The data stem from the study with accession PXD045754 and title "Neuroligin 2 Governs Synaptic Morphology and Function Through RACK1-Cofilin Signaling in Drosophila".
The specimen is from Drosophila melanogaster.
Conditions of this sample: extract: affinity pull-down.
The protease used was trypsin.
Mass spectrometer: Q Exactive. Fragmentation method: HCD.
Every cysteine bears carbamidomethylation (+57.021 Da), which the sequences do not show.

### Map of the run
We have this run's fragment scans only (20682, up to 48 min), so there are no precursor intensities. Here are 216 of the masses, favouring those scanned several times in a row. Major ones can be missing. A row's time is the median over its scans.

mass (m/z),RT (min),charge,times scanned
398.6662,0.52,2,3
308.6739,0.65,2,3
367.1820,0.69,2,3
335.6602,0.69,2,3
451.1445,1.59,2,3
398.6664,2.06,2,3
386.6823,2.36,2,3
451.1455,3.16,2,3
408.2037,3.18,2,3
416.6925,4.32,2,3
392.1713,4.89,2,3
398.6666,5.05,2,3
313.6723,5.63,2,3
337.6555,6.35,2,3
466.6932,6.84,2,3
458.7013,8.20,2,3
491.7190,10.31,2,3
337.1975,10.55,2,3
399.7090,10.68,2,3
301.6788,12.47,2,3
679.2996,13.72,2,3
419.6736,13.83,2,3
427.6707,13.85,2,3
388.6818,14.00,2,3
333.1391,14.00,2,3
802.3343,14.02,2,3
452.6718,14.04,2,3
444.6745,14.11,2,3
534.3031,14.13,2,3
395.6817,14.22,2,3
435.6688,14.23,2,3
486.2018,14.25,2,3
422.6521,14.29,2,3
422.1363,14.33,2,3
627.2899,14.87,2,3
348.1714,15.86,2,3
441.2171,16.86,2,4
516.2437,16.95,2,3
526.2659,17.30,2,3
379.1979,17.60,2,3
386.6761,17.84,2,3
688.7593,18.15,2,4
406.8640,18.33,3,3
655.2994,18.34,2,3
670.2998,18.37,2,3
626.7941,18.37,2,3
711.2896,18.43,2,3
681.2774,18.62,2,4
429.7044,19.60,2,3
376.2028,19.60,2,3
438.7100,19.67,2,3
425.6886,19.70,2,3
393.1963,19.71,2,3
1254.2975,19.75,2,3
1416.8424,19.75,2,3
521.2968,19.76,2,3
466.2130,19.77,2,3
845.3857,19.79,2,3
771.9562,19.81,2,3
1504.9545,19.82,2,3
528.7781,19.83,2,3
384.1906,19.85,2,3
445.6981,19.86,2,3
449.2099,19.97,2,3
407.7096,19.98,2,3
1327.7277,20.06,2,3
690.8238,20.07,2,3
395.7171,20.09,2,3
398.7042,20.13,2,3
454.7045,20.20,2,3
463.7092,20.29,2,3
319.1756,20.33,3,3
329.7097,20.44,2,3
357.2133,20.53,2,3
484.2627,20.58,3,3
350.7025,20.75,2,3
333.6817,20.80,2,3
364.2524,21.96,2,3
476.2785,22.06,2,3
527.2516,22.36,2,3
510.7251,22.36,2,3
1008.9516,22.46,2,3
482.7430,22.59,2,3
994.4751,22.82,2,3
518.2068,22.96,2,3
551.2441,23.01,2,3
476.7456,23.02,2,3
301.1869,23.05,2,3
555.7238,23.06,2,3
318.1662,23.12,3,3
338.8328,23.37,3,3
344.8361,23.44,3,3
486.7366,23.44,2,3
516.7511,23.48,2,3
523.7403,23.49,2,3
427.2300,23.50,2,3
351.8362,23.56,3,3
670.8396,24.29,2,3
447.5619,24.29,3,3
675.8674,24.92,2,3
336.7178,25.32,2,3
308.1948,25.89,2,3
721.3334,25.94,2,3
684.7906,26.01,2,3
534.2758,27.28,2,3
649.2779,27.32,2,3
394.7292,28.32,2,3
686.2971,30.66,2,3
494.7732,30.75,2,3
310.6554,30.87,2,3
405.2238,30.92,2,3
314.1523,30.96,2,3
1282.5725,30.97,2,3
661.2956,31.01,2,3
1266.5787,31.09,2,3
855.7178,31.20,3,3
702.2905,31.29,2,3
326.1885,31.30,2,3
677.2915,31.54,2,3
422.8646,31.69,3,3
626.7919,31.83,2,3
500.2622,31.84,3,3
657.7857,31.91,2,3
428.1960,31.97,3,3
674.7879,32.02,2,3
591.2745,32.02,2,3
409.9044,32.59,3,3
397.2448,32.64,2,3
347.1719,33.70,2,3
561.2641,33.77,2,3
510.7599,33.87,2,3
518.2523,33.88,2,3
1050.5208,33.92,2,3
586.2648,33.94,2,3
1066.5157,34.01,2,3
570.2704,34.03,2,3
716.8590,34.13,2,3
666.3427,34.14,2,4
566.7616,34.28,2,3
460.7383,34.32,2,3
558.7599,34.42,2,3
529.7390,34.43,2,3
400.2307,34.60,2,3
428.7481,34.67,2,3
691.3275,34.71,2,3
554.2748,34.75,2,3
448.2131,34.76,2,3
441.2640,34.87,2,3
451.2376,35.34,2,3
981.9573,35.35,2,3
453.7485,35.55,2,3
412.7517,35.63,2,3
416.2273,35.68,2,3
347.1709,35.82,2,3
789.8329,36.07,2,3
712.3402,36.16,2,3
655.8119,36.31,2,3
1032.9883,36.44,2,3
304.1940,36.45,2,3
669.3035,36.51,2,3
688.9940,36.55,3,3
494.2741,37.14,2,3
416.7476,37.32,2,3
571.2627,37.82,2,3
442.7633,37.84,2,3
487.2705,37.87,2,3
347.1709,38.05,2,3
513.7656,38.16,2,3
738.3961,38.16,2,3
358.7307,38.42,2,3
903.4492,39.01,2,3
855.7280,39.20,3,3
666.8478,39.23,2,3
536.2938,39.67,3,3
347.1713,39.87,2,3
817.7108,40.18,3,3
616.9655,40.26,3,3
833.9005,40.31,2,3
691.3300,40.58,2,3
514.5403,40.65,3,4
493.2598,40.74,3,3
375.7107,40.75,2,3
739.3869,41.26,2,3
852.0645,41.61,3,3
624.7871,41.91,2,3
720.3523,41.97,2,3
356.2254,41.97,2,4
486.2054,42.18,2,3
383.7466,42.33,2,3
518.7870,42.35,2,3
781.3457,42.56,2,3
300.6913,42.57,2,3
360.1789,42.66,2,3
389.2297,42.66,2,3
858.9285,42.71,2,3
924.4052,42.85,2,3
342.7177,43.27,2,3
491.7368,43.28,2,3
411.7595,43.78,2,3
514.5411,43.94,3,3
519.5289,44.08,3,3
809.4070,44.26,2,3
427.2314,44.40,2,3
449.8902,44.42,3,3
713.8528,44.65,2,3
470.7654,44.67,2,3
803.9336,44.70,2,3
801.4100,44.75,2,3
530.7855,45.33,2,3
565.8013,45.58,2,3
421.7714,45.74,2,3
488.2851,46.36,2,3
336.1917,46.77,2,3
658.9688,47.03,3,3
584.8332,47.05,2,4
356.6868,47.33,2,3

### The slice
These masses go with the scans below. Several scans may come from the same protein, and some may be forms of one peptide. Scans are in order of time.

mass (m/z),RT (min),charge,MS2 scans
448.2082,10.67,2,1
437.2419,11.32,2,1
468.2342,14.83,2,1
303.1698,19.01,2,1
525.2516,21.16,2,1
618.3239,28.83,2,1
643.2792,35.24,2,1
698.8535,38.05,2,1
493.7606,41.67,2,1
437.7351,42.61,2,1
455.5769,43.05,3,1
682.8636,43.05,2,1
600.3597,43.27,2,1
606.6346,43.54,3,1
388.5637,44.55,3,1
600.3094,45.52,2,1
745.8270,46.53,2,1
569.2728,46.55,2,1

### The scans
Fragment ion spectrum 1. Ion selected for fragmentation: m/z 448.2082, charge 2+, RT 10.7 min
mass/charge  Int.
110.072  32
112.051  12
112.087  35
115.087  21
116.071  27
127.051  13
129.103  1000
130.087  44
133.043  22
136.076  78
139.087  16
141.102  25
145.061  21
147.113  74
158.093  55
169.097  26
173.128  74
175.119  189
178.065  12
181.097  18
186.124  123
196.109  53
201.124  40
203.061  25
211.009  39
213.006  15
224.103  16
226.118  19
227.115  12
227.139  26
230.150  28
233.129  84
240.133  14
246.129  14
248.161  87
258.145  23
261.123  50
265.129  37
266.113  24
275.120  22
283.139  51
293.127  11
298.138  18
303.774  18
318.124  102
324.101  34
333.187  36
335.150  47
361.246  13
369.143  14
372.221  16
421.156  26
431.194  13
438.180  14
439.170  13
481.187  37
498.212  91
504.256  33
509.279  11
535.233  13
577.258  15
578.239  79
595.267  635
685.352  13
Best hit: DGKPYCR
P(correct): 0.95
From: Paxillin (Pax, Q9BPQ9)
Annotated peaks: 175.119 [y1] | 335.150 [y2] | 498.212 [y3] | 595.267 [y4] | 298.138 [y4++] | 158.093 [y1-NH3] | 318.124 [y2-NH3] | 481.187 [y3-NH3] | 577.258 [y4-H2O] | 578.239 [y4-NH3] | 283.139 [b3-H2O] | 145.061 [a2] | 421.156 [internal PYC] | 112.087 [immonium R-NH3] | 133.043 [immonium C(cam)] | 136.076 [immonium Y]

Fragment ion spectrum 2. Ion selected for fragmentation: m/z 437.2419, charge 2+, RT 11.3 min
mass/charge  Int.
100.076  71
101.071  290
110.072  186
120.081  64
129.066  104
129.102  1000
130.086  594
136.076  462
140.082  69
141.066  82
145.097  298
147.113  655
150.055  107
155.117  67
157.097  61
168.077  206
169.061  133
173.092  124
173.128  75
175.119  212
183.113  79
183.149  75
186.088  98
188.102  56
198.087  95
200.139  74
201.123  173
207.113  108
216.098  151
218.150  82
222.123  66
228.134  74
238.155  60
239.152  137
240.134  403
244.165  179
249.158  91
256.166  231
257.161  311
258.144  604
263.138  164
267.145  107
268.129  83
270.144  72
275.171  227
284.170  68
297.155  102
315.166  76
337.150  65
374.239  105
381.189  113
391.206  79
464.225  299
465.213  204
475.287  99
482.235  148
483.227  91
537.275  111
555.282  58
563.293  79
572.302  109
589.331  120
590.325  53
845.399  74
Best hit: QGVNTVQK
P(correct): 0.99
From: Paxillin (Pax, Q9BPQ9)
Annotated peaks: 147.113 [y1] | 275.171 [y2] | 374.239 [y3] | 475.287 [y4] | 589.331 [y5] | 186.088 [b2] | 129.102 [y1-H2O] | 130.086 [y1-NH3] | 258.144 [y2-NH3] | 572.302 [y5-NH3] | 168.077 [b2-H2O] | 169.061 [b2-NH3] | 267.145 [b3-H2O] | 268.129 [b3-NH3] | 381.189 [b4-H2O] | 482.235 [b5-H2O] | 101.071 [a1] | 257.161 [a3] | 297.155 [internal VNT-H2O] | 315.166 [internal VNT]

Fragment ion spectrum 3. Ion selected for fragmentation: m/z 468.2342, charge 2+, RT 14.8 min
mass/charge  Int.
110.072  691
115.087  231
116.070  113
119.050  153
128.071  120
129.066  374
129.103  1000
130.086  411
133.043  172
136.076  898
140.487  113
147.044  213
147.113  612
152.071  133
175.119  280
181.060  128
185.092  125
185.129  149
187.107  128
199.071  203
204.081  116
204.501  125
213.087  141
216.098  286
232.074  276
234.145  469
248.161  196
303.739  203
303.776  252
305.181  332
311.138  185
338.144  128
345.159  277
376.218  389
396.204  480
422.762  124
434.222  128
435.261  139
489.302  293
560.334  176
Best hit: TNCALAASK
P(correct): 0.99
From: RE65032p (Q6AWP5)
Annotated peaks: 147.113 [y1] | 234.145 [y2] | 305.181 [y3] | 376.218 [y4] | 489.302 [y5] | 560.334 [y6] | 216.098 [b2] | 129.103 [y1-H2O] | 130.086 [y1-NH3] | 199.071 [b2-NH3] | 345.159 [internal CAL] | 133.043 [immonium C(cam)]

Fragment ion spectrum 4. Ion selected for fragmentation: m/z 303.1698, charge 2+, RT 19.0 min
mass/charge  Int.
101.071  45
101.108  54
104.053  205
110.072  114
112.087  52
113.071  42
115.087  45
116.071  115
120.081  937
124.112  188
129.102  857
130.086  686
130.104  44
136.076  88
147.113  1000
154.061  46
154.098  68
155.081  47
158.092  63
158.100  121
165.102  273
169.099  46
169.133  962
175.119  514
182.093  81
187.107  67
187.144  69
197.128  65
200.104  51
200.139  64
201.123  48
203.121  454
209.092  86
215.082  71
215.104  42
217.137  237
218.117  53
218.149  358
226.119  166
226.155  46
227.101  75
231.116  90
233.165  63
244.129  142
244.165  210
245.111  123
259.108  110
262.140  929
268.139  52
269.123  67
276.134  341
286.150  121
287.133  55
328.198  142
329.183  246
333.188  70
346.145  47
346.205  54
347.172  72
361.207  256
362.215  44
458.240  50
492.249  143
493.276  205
Best hit: none found

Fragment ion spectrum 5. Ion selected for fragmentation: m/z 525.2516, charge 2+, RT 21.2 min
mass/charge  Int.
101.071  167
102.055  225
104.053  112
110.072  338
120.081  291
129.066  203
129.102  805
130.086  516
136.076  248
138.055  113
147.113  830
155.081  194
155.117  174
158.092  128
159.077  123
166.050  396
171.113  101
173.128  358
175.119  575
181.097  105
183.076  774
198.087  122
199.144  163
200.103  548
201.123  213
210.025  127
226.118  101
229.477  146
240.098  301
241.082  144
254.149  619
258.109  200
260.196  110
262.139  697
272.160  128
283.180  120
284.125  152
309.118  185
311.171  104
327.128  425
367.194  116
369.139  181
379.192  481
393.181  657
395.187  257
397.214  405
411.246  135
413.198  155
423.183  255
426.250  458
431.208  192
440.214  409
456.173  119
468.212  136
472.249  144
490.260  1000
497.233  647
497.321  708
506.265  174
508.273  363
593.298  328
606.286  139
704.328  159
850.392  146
Best hit: AQEQSIMDK
P(correct): 0.99
From: RE27227p (CstF64, Q86NL1)
Annotated peaks: 147.113 [y1] | 262.139 [y2] | 393.181 [y3] | 506.265 [y4] | 593.298 [y5] | 850.392 [y7] | 200.103 [b2] | 129.102 [y1-H2O] | 130.086 [y1-NH3] | 704.328 [y6-NH3] | 183.076 [b2-NH3] | 101.071 [immonium Q] | 102.055 [immonium E] | 104.053 [immonium M]

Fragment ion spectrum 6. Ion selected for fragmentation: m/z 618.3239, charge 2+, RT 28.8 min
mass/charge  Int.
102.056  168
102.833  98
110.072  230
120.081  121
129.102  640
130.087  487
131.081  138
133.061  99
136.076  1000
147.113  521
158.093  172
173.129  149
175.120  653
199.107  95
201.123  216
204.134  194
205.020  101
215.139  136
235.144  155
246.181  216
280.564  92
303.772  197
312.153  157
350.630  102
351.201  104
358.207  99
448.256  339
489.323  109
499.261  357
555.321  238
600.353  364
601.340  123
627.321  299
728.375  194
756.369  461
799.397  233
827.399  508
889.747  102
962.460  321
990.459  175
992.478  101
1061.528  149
Best hit: RGGLDQEAYVK
P(correct): 0.99
From: RE01652p (Dmel\CG12171, Q9VNF3)
Annotated peaks: 147.113 [y1] | 246.181 [y2] | 499.261 [b5] | 627.321 [b6] | 756.369 [b7] | 827.399 [b8] | 990.459 [b9] | 129.102 [y1-H2O] | 130.087 [y1-NH3] | 1061.528 [y10-H2O] | 102.056 [immonium E] | 136.076 [immonium Y]

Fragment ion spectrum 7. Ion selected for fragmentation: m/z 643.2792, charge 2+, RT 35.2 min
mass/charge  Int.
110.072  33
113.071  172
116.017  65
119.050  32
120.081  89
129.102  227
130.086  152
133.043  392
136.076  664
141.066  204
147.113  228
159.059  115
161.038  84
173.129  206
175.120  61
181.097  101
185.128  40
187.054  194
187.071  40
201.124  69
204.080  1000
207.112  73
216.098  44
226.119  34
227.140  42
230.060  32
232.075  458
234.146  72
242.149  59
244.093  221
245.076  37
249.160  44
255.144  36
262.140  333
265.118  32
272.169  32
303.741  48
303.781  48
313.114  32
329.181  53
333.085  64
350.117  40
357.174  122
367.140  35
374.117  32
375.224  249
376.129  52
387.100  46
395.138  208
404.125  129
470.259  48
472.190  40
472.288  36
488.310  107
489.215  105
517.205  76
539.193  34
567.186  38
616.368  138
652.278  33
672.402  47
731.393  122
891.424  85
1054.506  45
Best hit: CAYCN(deam)GAILDK
P(correct): 0.99
From: Paxillin (Pax, Q9BPQ9)
Annotated peaks: 147.113 [y1] | 262.140 [y2] | 375.224 [y3] | 488.310 [y4] | 616.368 [y6] | 731.393 [y7] | 891.424 [y8] | 232.075 [b2] | 395.138 [b3] | 129.102 [y1-H2O] | 130.086 [y1-NH3] | 133.043 [a1] | 204.080 [a2] | 367.140 [a3] | 185.128 [internal AI] | 242.149 [internal GAI] | 244.093 [internal N(deam)GA] | 333.085 [internal CN(deam)G] | 404.125 [internal CN(deam)GA] | 136.076 [immonium Y]

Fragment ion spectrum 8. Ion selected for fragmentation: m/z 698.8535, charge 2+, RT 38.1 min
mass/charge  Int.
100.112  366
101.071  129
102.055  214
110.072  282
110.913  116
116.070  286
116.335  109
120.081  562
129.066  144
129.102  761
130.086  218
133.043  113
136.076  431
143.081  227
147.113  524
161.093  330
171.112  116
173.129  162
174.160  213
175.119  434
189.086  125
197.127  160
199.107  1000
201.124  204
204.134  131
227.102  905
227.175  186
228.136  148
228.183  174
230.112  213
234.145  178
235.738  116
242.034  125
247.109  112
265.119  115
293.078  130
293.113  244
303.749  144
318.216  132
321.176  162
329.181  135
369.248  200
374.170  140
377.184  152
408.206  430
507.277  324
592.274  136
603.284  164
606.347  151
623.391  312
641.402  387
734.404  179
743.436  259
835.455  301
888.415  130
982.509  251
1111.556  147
Best hit: TSPEFTQVVSSSK
P(correct): 0.99
From: trypsin (yip7, Q7JYN3)
Annotated peaks: 147.113 [y1] | 234.145 [y2] | 321.176 [y3] | 408.206 [y4] | 507.277 [y5] | 606.347 [y6] | 734.404 [y7] | 835.455 [y8] | 982.509 [y9] | 1111.556 [y10] | 189.086 [b2] | 129.102 [y1-H2O] | 130.086 [y1-NH3] | 161.093 [a2] | 329.181 [internal TQV] | 374.170 [internal PEF] | 377.184 [internal FTQ] | 101.071 [immonium Q] | 102.055 [immonium E] | 120.081 [immonium F]

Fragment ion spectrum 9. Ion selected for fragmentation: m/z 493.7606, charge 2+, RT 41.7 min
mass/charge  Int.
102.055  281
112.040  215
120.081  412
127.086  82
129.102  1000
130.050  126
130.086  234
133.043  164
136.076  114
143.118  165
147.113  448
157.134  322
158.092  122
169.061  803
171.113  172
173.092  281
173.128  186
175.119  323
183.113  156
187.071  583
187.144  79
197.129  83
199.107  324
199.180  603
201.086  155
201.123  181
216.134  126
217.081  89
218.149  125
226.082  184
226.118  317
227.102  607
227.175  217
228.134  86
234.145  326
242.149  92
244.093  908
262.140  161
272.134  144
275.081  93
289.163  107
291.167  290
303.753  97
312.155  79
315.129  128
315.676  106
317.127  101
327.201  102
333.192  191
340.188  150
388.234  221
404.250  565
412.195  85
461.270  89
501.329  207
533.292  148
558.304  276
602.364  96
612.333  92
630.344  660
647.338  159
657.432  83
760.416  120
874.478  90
Best hit: (ac)-SGGLPELGSK
P(correct): 0.99
From: Trailer hitch, isoform H (tral, M9PF20)
Annotated peaks: 147.113 [y1] | 234.145 [y2] | 291.167 [y3] | 404.250 [y4] | 533.292 [y5] | 630.344 [y6] | 315.676 [y6++] | 130.050 [b1] | 187.071 [b2] | 244.093 [b3] | 129.102 [y1-H2O] | 130.086 [y1-NH3] | 216.134 [y2-H2O] | 612.333 [y6-H2O] | 169.061 [b2-H2O] | 226.082 [b3-H2O] | 102.055 [a1] | 228.134 [internal GGL] | 340.188 [internal LPE]

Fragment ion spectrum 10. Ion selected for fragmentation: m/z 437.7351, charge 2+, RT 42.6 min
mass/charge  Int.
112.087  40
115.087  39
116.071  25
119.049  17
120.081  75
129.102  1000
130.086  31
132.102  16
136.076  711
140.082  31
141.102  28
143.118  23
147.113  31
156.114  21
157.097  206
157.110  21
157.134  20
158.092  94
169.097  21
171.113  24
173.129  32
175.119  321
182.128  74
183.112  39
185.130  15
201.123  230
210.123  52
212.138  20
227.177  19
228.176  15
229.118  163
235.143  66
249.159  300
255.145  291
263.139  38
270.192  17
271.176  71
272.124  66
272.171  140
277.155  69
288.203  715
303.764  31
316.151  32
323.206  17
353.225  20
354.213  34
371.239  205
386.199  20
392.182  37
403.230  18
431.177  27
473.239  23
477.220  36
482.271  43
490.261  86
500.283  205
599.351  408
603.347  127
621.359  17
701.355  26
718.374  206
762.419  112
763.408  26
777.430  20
Best hit: GVDLSDLR
P(correct): 0.99
From: Fatty acid desaturase (Desat1, Q9U972)
Annotated peaks: 175.119 [y1] | 288.203 [y2] | 403.230 [y3] | 490.261 [y4] | 603.347 [y5] | 718.374 [y6] | 157.097 [b2] | 272.124 [b3] | 157.110 [y1-H2O] | 158.092 [y1-NH3] | 270.192 [y2-H2O] | 271.176 [y2-NH3] | 386.199 [y3-NH3] | 473.239 [y4-NH3] | 129.102 [a2] | 173.129 [internal LS-CO] | 183.112 [internal LS-H2O] | 201.123 [internal LS] | 229.118 [internal DL] | 316.151 [internal DLS] | 431.177 [internal DLSD] | 112.087 [immonium R-NH3]

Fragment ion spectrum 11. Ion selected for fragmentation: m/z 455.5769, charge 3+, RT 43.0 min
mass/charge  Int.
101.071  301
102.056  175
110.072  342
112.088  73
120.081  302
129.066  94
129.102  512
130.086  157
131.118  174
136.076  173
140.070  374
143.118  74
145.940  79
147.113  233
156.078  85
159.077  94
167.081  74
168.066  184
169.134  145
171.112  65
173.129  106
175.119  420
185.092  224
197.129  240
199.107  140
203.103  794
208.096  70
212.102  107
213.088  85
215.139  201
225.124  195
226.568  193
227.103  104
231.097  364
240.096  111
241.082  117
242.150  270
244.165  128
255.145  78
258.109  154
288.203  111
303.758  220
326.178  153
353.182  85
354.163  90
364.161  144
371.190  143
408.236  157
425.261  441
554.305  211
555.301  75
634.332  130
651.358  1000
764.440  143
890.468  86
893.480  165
Best hit: TELQEIPEHLR
P(correct): 0.99
From: Small ribosomal subunit protein uS10m (mRpS10, Q9VFB2)
Annotated peaks: 175.119 [y1] | 288.203 [y2] | 425.261 [y3] | 554.305 [y4] | 651.358 [y5] | 326.178 [y5++] | 764.440 [y6] | 893.480 [y7] | 231.097 [b2] | 408.236 [y3-NH3] | 634.332 [y5-NH3] | 213.088 [b2-H2O] | 203.103 [a2] | 199.107 [internal PE-CO] | 227.103 [internal PE] | 240.096 [internal QE-H2O] | 242.150 [internal LQ] | 258.109 [internal QE] | 353.182 [internal ELQ-H2O] | 364.161 [internal PEH] | 371.190 [internal ELQ] | 101.071 [immonium Q] | 102.056 [immonium E] | 110.072 [immonium H] | 112.088 [immonium R-NH3]

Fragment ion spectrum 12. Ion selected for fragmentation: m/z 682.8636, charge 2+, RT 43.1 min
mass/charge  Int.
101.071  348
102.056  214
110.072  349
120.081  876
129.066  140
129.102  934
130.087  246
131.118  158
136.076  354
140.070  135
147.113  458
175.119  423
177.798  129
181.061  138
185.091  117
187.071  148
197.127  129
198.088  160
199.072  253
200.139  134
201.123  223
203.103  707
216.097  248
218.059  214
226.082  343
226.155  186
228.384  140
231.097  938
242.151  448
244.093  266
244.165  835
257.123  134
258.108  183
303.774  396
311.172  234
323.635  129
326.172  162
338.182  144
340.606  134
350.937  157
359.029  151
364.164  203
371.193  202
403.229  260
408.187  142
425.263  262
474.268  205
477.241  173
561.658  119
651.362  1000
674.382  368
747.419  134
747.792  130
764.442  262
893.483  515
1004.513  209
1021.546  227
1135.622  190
The same neutral mass as scan 11, in a different charge state and at about the same time. The peaks in common include that scan's b2, y1, y3, y5, y6 and y7.
Best hit: TELQEIPEHLR
P(correct): 0.99
From: Small ribosomal subunit protein uS10m (mRpS10, Q9VFB2)
Annotated peaks: 175.119 [y1] | 425.263 [y3] | 651.362 [y5] | 764.442 [y6] | 893.483 [y7] | 1021.546 [y8] | 231.097 [b2] | 747.419 [y6-NH3] | 1004.513 [y8-NH3] | 326.172 [b3-H2O] | 203.103 [a2] | 364.164 [internal PEH] | 371.193 [internal ELQ] | 101.071 [immonium Q] | 102.056 [immonium E] | 110.072 [immonium H]

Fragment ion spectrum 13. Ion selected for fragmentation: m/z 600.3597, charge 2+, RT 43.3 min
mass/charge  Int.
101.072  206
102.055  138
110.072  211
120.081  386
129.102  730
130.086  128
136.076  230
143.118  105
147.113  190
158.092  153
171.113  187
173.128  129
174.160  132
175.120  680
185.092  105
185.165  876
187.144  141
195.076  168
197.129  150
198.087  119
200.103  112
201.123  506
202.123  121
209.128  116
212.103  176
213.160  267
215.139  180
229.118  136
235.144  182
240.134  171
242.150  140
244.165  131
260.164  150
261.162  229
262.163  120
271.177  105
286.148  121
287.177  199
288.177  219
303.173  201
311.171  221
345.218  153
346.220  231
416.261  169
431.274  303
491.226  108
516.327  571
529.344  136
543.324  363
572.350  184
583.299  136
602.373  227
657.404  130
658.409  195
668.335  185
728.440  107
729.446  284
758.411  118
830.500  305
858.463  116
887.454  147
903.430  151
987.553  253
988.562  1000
Best hit: VLGTTAQILQR
P(correct): 0.99
From: RE65032p (Q6AWP5)
Annotated peaks: 175.120 [y1] | 303.173 [y2] | 416.261 [y3] | 529.344 [y4] | 657.404 [y5] | 728.440 [y6] | 987.553 [y9] | 213.160 [b2] | 543.324 [b6] | 158.092 [y1-NH3] | 286.148 [y2-NH3] | 185.165 [a2] | 101.072 [immonium Q]

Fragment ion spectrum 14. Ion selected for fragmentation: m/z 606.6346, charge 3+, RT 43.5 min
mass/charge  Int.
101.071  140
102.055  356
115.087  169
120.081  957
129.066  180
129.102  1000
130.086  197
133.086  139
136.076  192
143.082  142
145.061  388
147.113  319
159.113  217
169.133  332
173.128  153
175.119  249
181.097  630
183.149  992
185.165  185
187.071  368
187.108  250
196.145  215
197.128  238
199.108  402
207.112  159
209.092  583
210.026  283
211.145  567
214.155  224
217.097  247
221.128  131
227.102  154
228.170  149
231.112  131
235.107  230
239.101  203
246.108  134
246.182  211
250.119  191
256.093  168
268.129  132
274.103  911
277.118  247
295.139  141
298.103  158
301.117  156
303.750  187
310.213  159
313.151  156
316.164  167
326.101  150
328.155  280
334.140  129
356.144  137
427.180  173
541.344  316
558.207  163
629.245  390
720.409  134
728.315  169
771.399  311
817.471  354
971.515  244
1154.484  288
Best hit: no peptide assigned

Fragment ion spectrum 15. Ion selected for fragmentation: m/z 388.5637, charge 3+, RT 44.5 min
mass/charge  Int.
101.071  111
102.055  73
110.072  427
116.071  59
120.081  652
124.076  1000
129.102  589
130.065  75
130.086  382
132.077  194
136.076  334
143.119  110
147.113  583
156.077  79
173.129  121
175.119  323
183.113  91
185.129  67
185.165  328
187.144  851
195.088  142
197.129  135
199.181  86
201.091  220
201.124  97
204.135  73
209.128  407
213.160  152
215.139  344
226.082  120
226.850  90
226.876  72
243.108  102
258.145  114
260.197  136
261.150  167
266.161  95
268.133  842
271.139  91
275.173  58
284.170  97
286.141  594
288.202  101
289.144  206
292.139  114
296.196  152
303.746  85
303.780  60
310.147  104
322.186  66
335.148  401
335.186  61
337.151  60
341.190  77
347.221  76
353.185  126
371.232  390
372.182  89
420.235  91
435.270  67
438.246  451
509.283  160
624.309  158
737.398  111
Best hit: IVTLLDAPGHK
P(correct): 0.99
From: Protein HBS1 (HBS1, Q9W074)
Annotated peaks: 147.113 [y1] | 284.170 [y2] | 341.190 [y3] | 438.246 [y4] | 509.283 [y5] | 624.309 [y6] | 737.398 [y7] | 213.160 [b2] | 129.102 [y1-H2O] | 130.086 [y1-NH3] | 266.161 [y2-H2O] | 420.235 [y4-H2O] | 296.196 [b3-H2O] | 185.165 [a2] | 292.139 [internal PGH] | 110.072 [immonium H]

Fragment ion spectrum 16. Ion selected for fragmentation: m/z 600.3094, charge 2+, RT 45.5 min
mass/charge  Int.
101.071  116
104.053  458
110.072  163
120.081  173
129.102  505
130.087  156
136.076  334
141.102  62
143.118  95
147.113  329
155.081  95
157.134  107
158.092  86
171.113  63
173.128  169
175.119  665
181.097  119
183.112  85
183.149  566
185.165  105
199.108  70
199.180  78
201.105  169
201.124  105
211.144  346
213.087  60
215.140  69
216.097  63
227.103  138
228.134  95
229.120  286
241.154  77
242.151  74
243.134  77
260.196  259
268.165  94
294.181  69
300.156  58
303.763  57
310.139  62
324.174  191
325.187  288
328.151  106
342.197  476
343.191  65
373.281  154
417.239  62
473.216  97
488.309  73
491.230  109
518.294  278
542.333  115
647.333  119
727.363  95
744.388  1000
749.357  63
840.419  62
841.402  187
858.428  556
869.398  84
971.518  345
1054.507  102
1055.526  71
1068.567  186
Best hit: MPLNPETLER
P(correct): 0.99
From: RE14391p (Sec63, Q9VS57)
Annotated peaks: 175.119 [y1] | 417.239 [y3] | 518.294 [y4] | 647.333 [y5] | 324.174 [y5++] | 744.388 [y6] | 858.428 [y7] | 971.518 [y8] | 1068.567 [y9] | 158.092 [y1-NH3] | 727.363 [y6-NH3] | 840.419 [y7-H2O] | 841.402 [y7-NH3] | 201.105 [a2] | 310.139 [internal PET-H2O] | 325.187 [internal PLN] | 328.151 [internal PET] | 104.053 [immonium M]

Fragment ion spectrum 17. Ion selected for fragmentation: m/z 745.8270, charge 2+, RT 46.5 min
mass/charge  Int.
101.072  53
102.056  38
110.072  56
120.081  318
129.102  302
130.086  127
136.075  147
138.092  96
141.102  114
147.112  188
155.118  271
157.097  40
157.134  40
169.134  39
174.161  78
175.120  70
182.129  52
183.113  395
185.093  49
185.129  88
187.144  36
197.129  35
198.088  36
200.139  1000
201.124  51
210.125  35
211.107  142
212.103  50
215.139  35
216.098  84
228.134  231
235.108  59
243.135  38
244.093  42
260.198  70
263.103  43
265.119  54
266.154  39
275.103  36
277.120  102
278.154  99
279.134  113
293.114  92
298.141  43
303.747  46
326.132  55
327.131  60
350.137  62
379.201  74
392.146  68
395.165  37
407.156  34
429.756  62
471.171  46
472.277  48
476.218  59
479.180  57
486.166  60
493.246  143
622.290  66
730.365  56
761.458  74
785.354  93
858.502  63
Best hit: NLSDFEYENTMK
P(correct): 0.99
From: RE14391p (Sec63, Q9VS57)
Annotated peaks: 147.112 [y1] | 278.154 [y2] | 379.201 [y3] | 493.246 [y4] | 622.290 [y5] | 785.354 [y6] | 228.134 [b2] | 129.102 [y1-H2O] | 130.086 [y1-NH3] | 476.218 [y4-NH3] | 210.125 [b2-H2O] | 211.107 [b2-NH3] | 298.141 [b3-NH3] | 200.139 [a2] | 183.113 [internal LS-H2O] | 198.088 [internal NT-H2O] | 201.124 [internal LS] | 216.098 [internal NT] | 235.108 [internal DF-CO] | 244.093 [internal EN] | 263.103 [internal DF] | 265.119 [internal EY-CO] | 275.103 [internal EY-H2O] | 277.120 [internal FE] | 293.114 [internal EY] | 350.137 [internal SDF] | 392.146 [internal DFE] | 407.156 [internal YEN] | 479.180 [internal SDFE] | 102.056 [immonium E] | 120.081 [immonium F] | 136.075 [immonium Y]

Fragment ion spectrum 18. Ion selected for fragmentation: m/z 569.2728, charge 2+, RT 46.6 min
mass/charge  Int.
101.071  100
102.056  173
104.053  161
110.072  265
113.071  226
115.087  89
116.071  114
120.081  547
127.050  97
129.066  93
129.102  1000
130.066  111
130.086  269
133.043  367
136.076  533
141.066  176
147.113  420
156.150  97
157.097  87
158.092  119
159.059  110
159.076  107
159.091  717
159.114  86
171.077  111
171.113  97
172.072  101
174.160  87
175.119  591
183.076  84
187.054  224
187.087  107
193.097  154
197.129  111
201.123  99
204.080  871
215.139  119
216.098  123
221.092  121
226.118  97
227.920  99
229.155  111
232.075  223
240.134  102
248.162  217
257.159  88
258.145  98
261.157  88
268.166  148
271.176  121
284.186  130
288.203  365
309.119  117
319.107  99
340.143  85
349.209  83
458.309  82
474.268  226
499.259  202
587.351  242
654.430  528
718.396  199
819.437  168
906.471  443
Best hit: CASTMLGELR
P(correct): 0.99
From: RE65032p (Q6AWP5)
Annotated peaks: 175.119 [y1] | 288.203 [y2] | 474.268 [y4] | 587.351 [y5] | 718.396 [y6] | 819.437 [y7] | 906.471 [y8] | 232.075 [b2] | 319.107 [b3] | 158.092 [y1-NH3] | 271.176 [y2-NH3] | 133.043 [a1] | 204.080 [a2] | 102.056 [immonium E] | 104.053 [immonium M]

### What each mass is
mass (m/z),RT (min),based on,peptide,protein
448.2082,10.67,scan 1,DGKPYCR,Pax
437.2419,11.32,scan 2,QGVNTVQK,Pax
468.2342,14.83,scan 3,TNCALAASK,RE65032p (Q6AWP5)
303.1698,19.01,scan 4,unknown,-
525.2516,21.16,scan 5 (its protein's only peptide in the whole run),AQEQSIMDK,CstF64 (rests on one peptide)
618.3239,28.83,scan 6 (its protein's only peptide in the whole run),RGGLDQEAYVK,RE01652p (Q9VNF3) (rests on one peptide)
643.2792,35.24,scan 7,CAYCN(deam)GAILDK,Pax
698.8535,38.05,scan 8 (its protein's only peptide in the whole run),TSPEFTQVVSSSK,yip7 (rests on one peptide)
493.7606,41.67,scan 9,(ac)-SGGLPELGSK,tral
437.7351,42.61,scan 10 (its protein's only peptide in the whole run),GVDLSDLR,Desat1 (rests on one peptide)
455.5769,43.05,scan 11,TELQEIPEHLR,mRpS10
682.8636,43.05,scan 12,TELQEIPEHLR,mRpS10
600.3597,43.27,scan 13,VLGTTAQILQR,RE65032p (Q6AWP5)
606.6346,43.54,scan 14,unknown,-
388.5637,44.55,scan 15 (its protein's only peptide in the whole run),IVTLLDAPGHK,HBS1 (rests on one peptide)
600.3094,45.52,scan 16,MPLNPETLER,Sec63
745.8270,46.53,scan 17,NLSDFEYENTMK,Sec63
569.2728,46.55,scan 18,CASTMLGELR,RE65032p (Q6AWP5)

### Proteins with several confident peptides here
- Scans 1, 2 and 7: 3 peptides of Paxillin (Pax, Q9BPQ9). These scans cover residues 338-345, 407-417 and 449-455 of its 581 residues.
- Scans 3, 13 and 18: 3 peptides of RE65032p (Q6AWP5). These scans cover residues 81-90, 411-421 and 697-705 of its 841 residues.
- Scans 16 and 17: 2 peptides of RE14391p (Sec63, Q9VS57). These scans cover residues 314-323 and 425-436 of its 753 residues.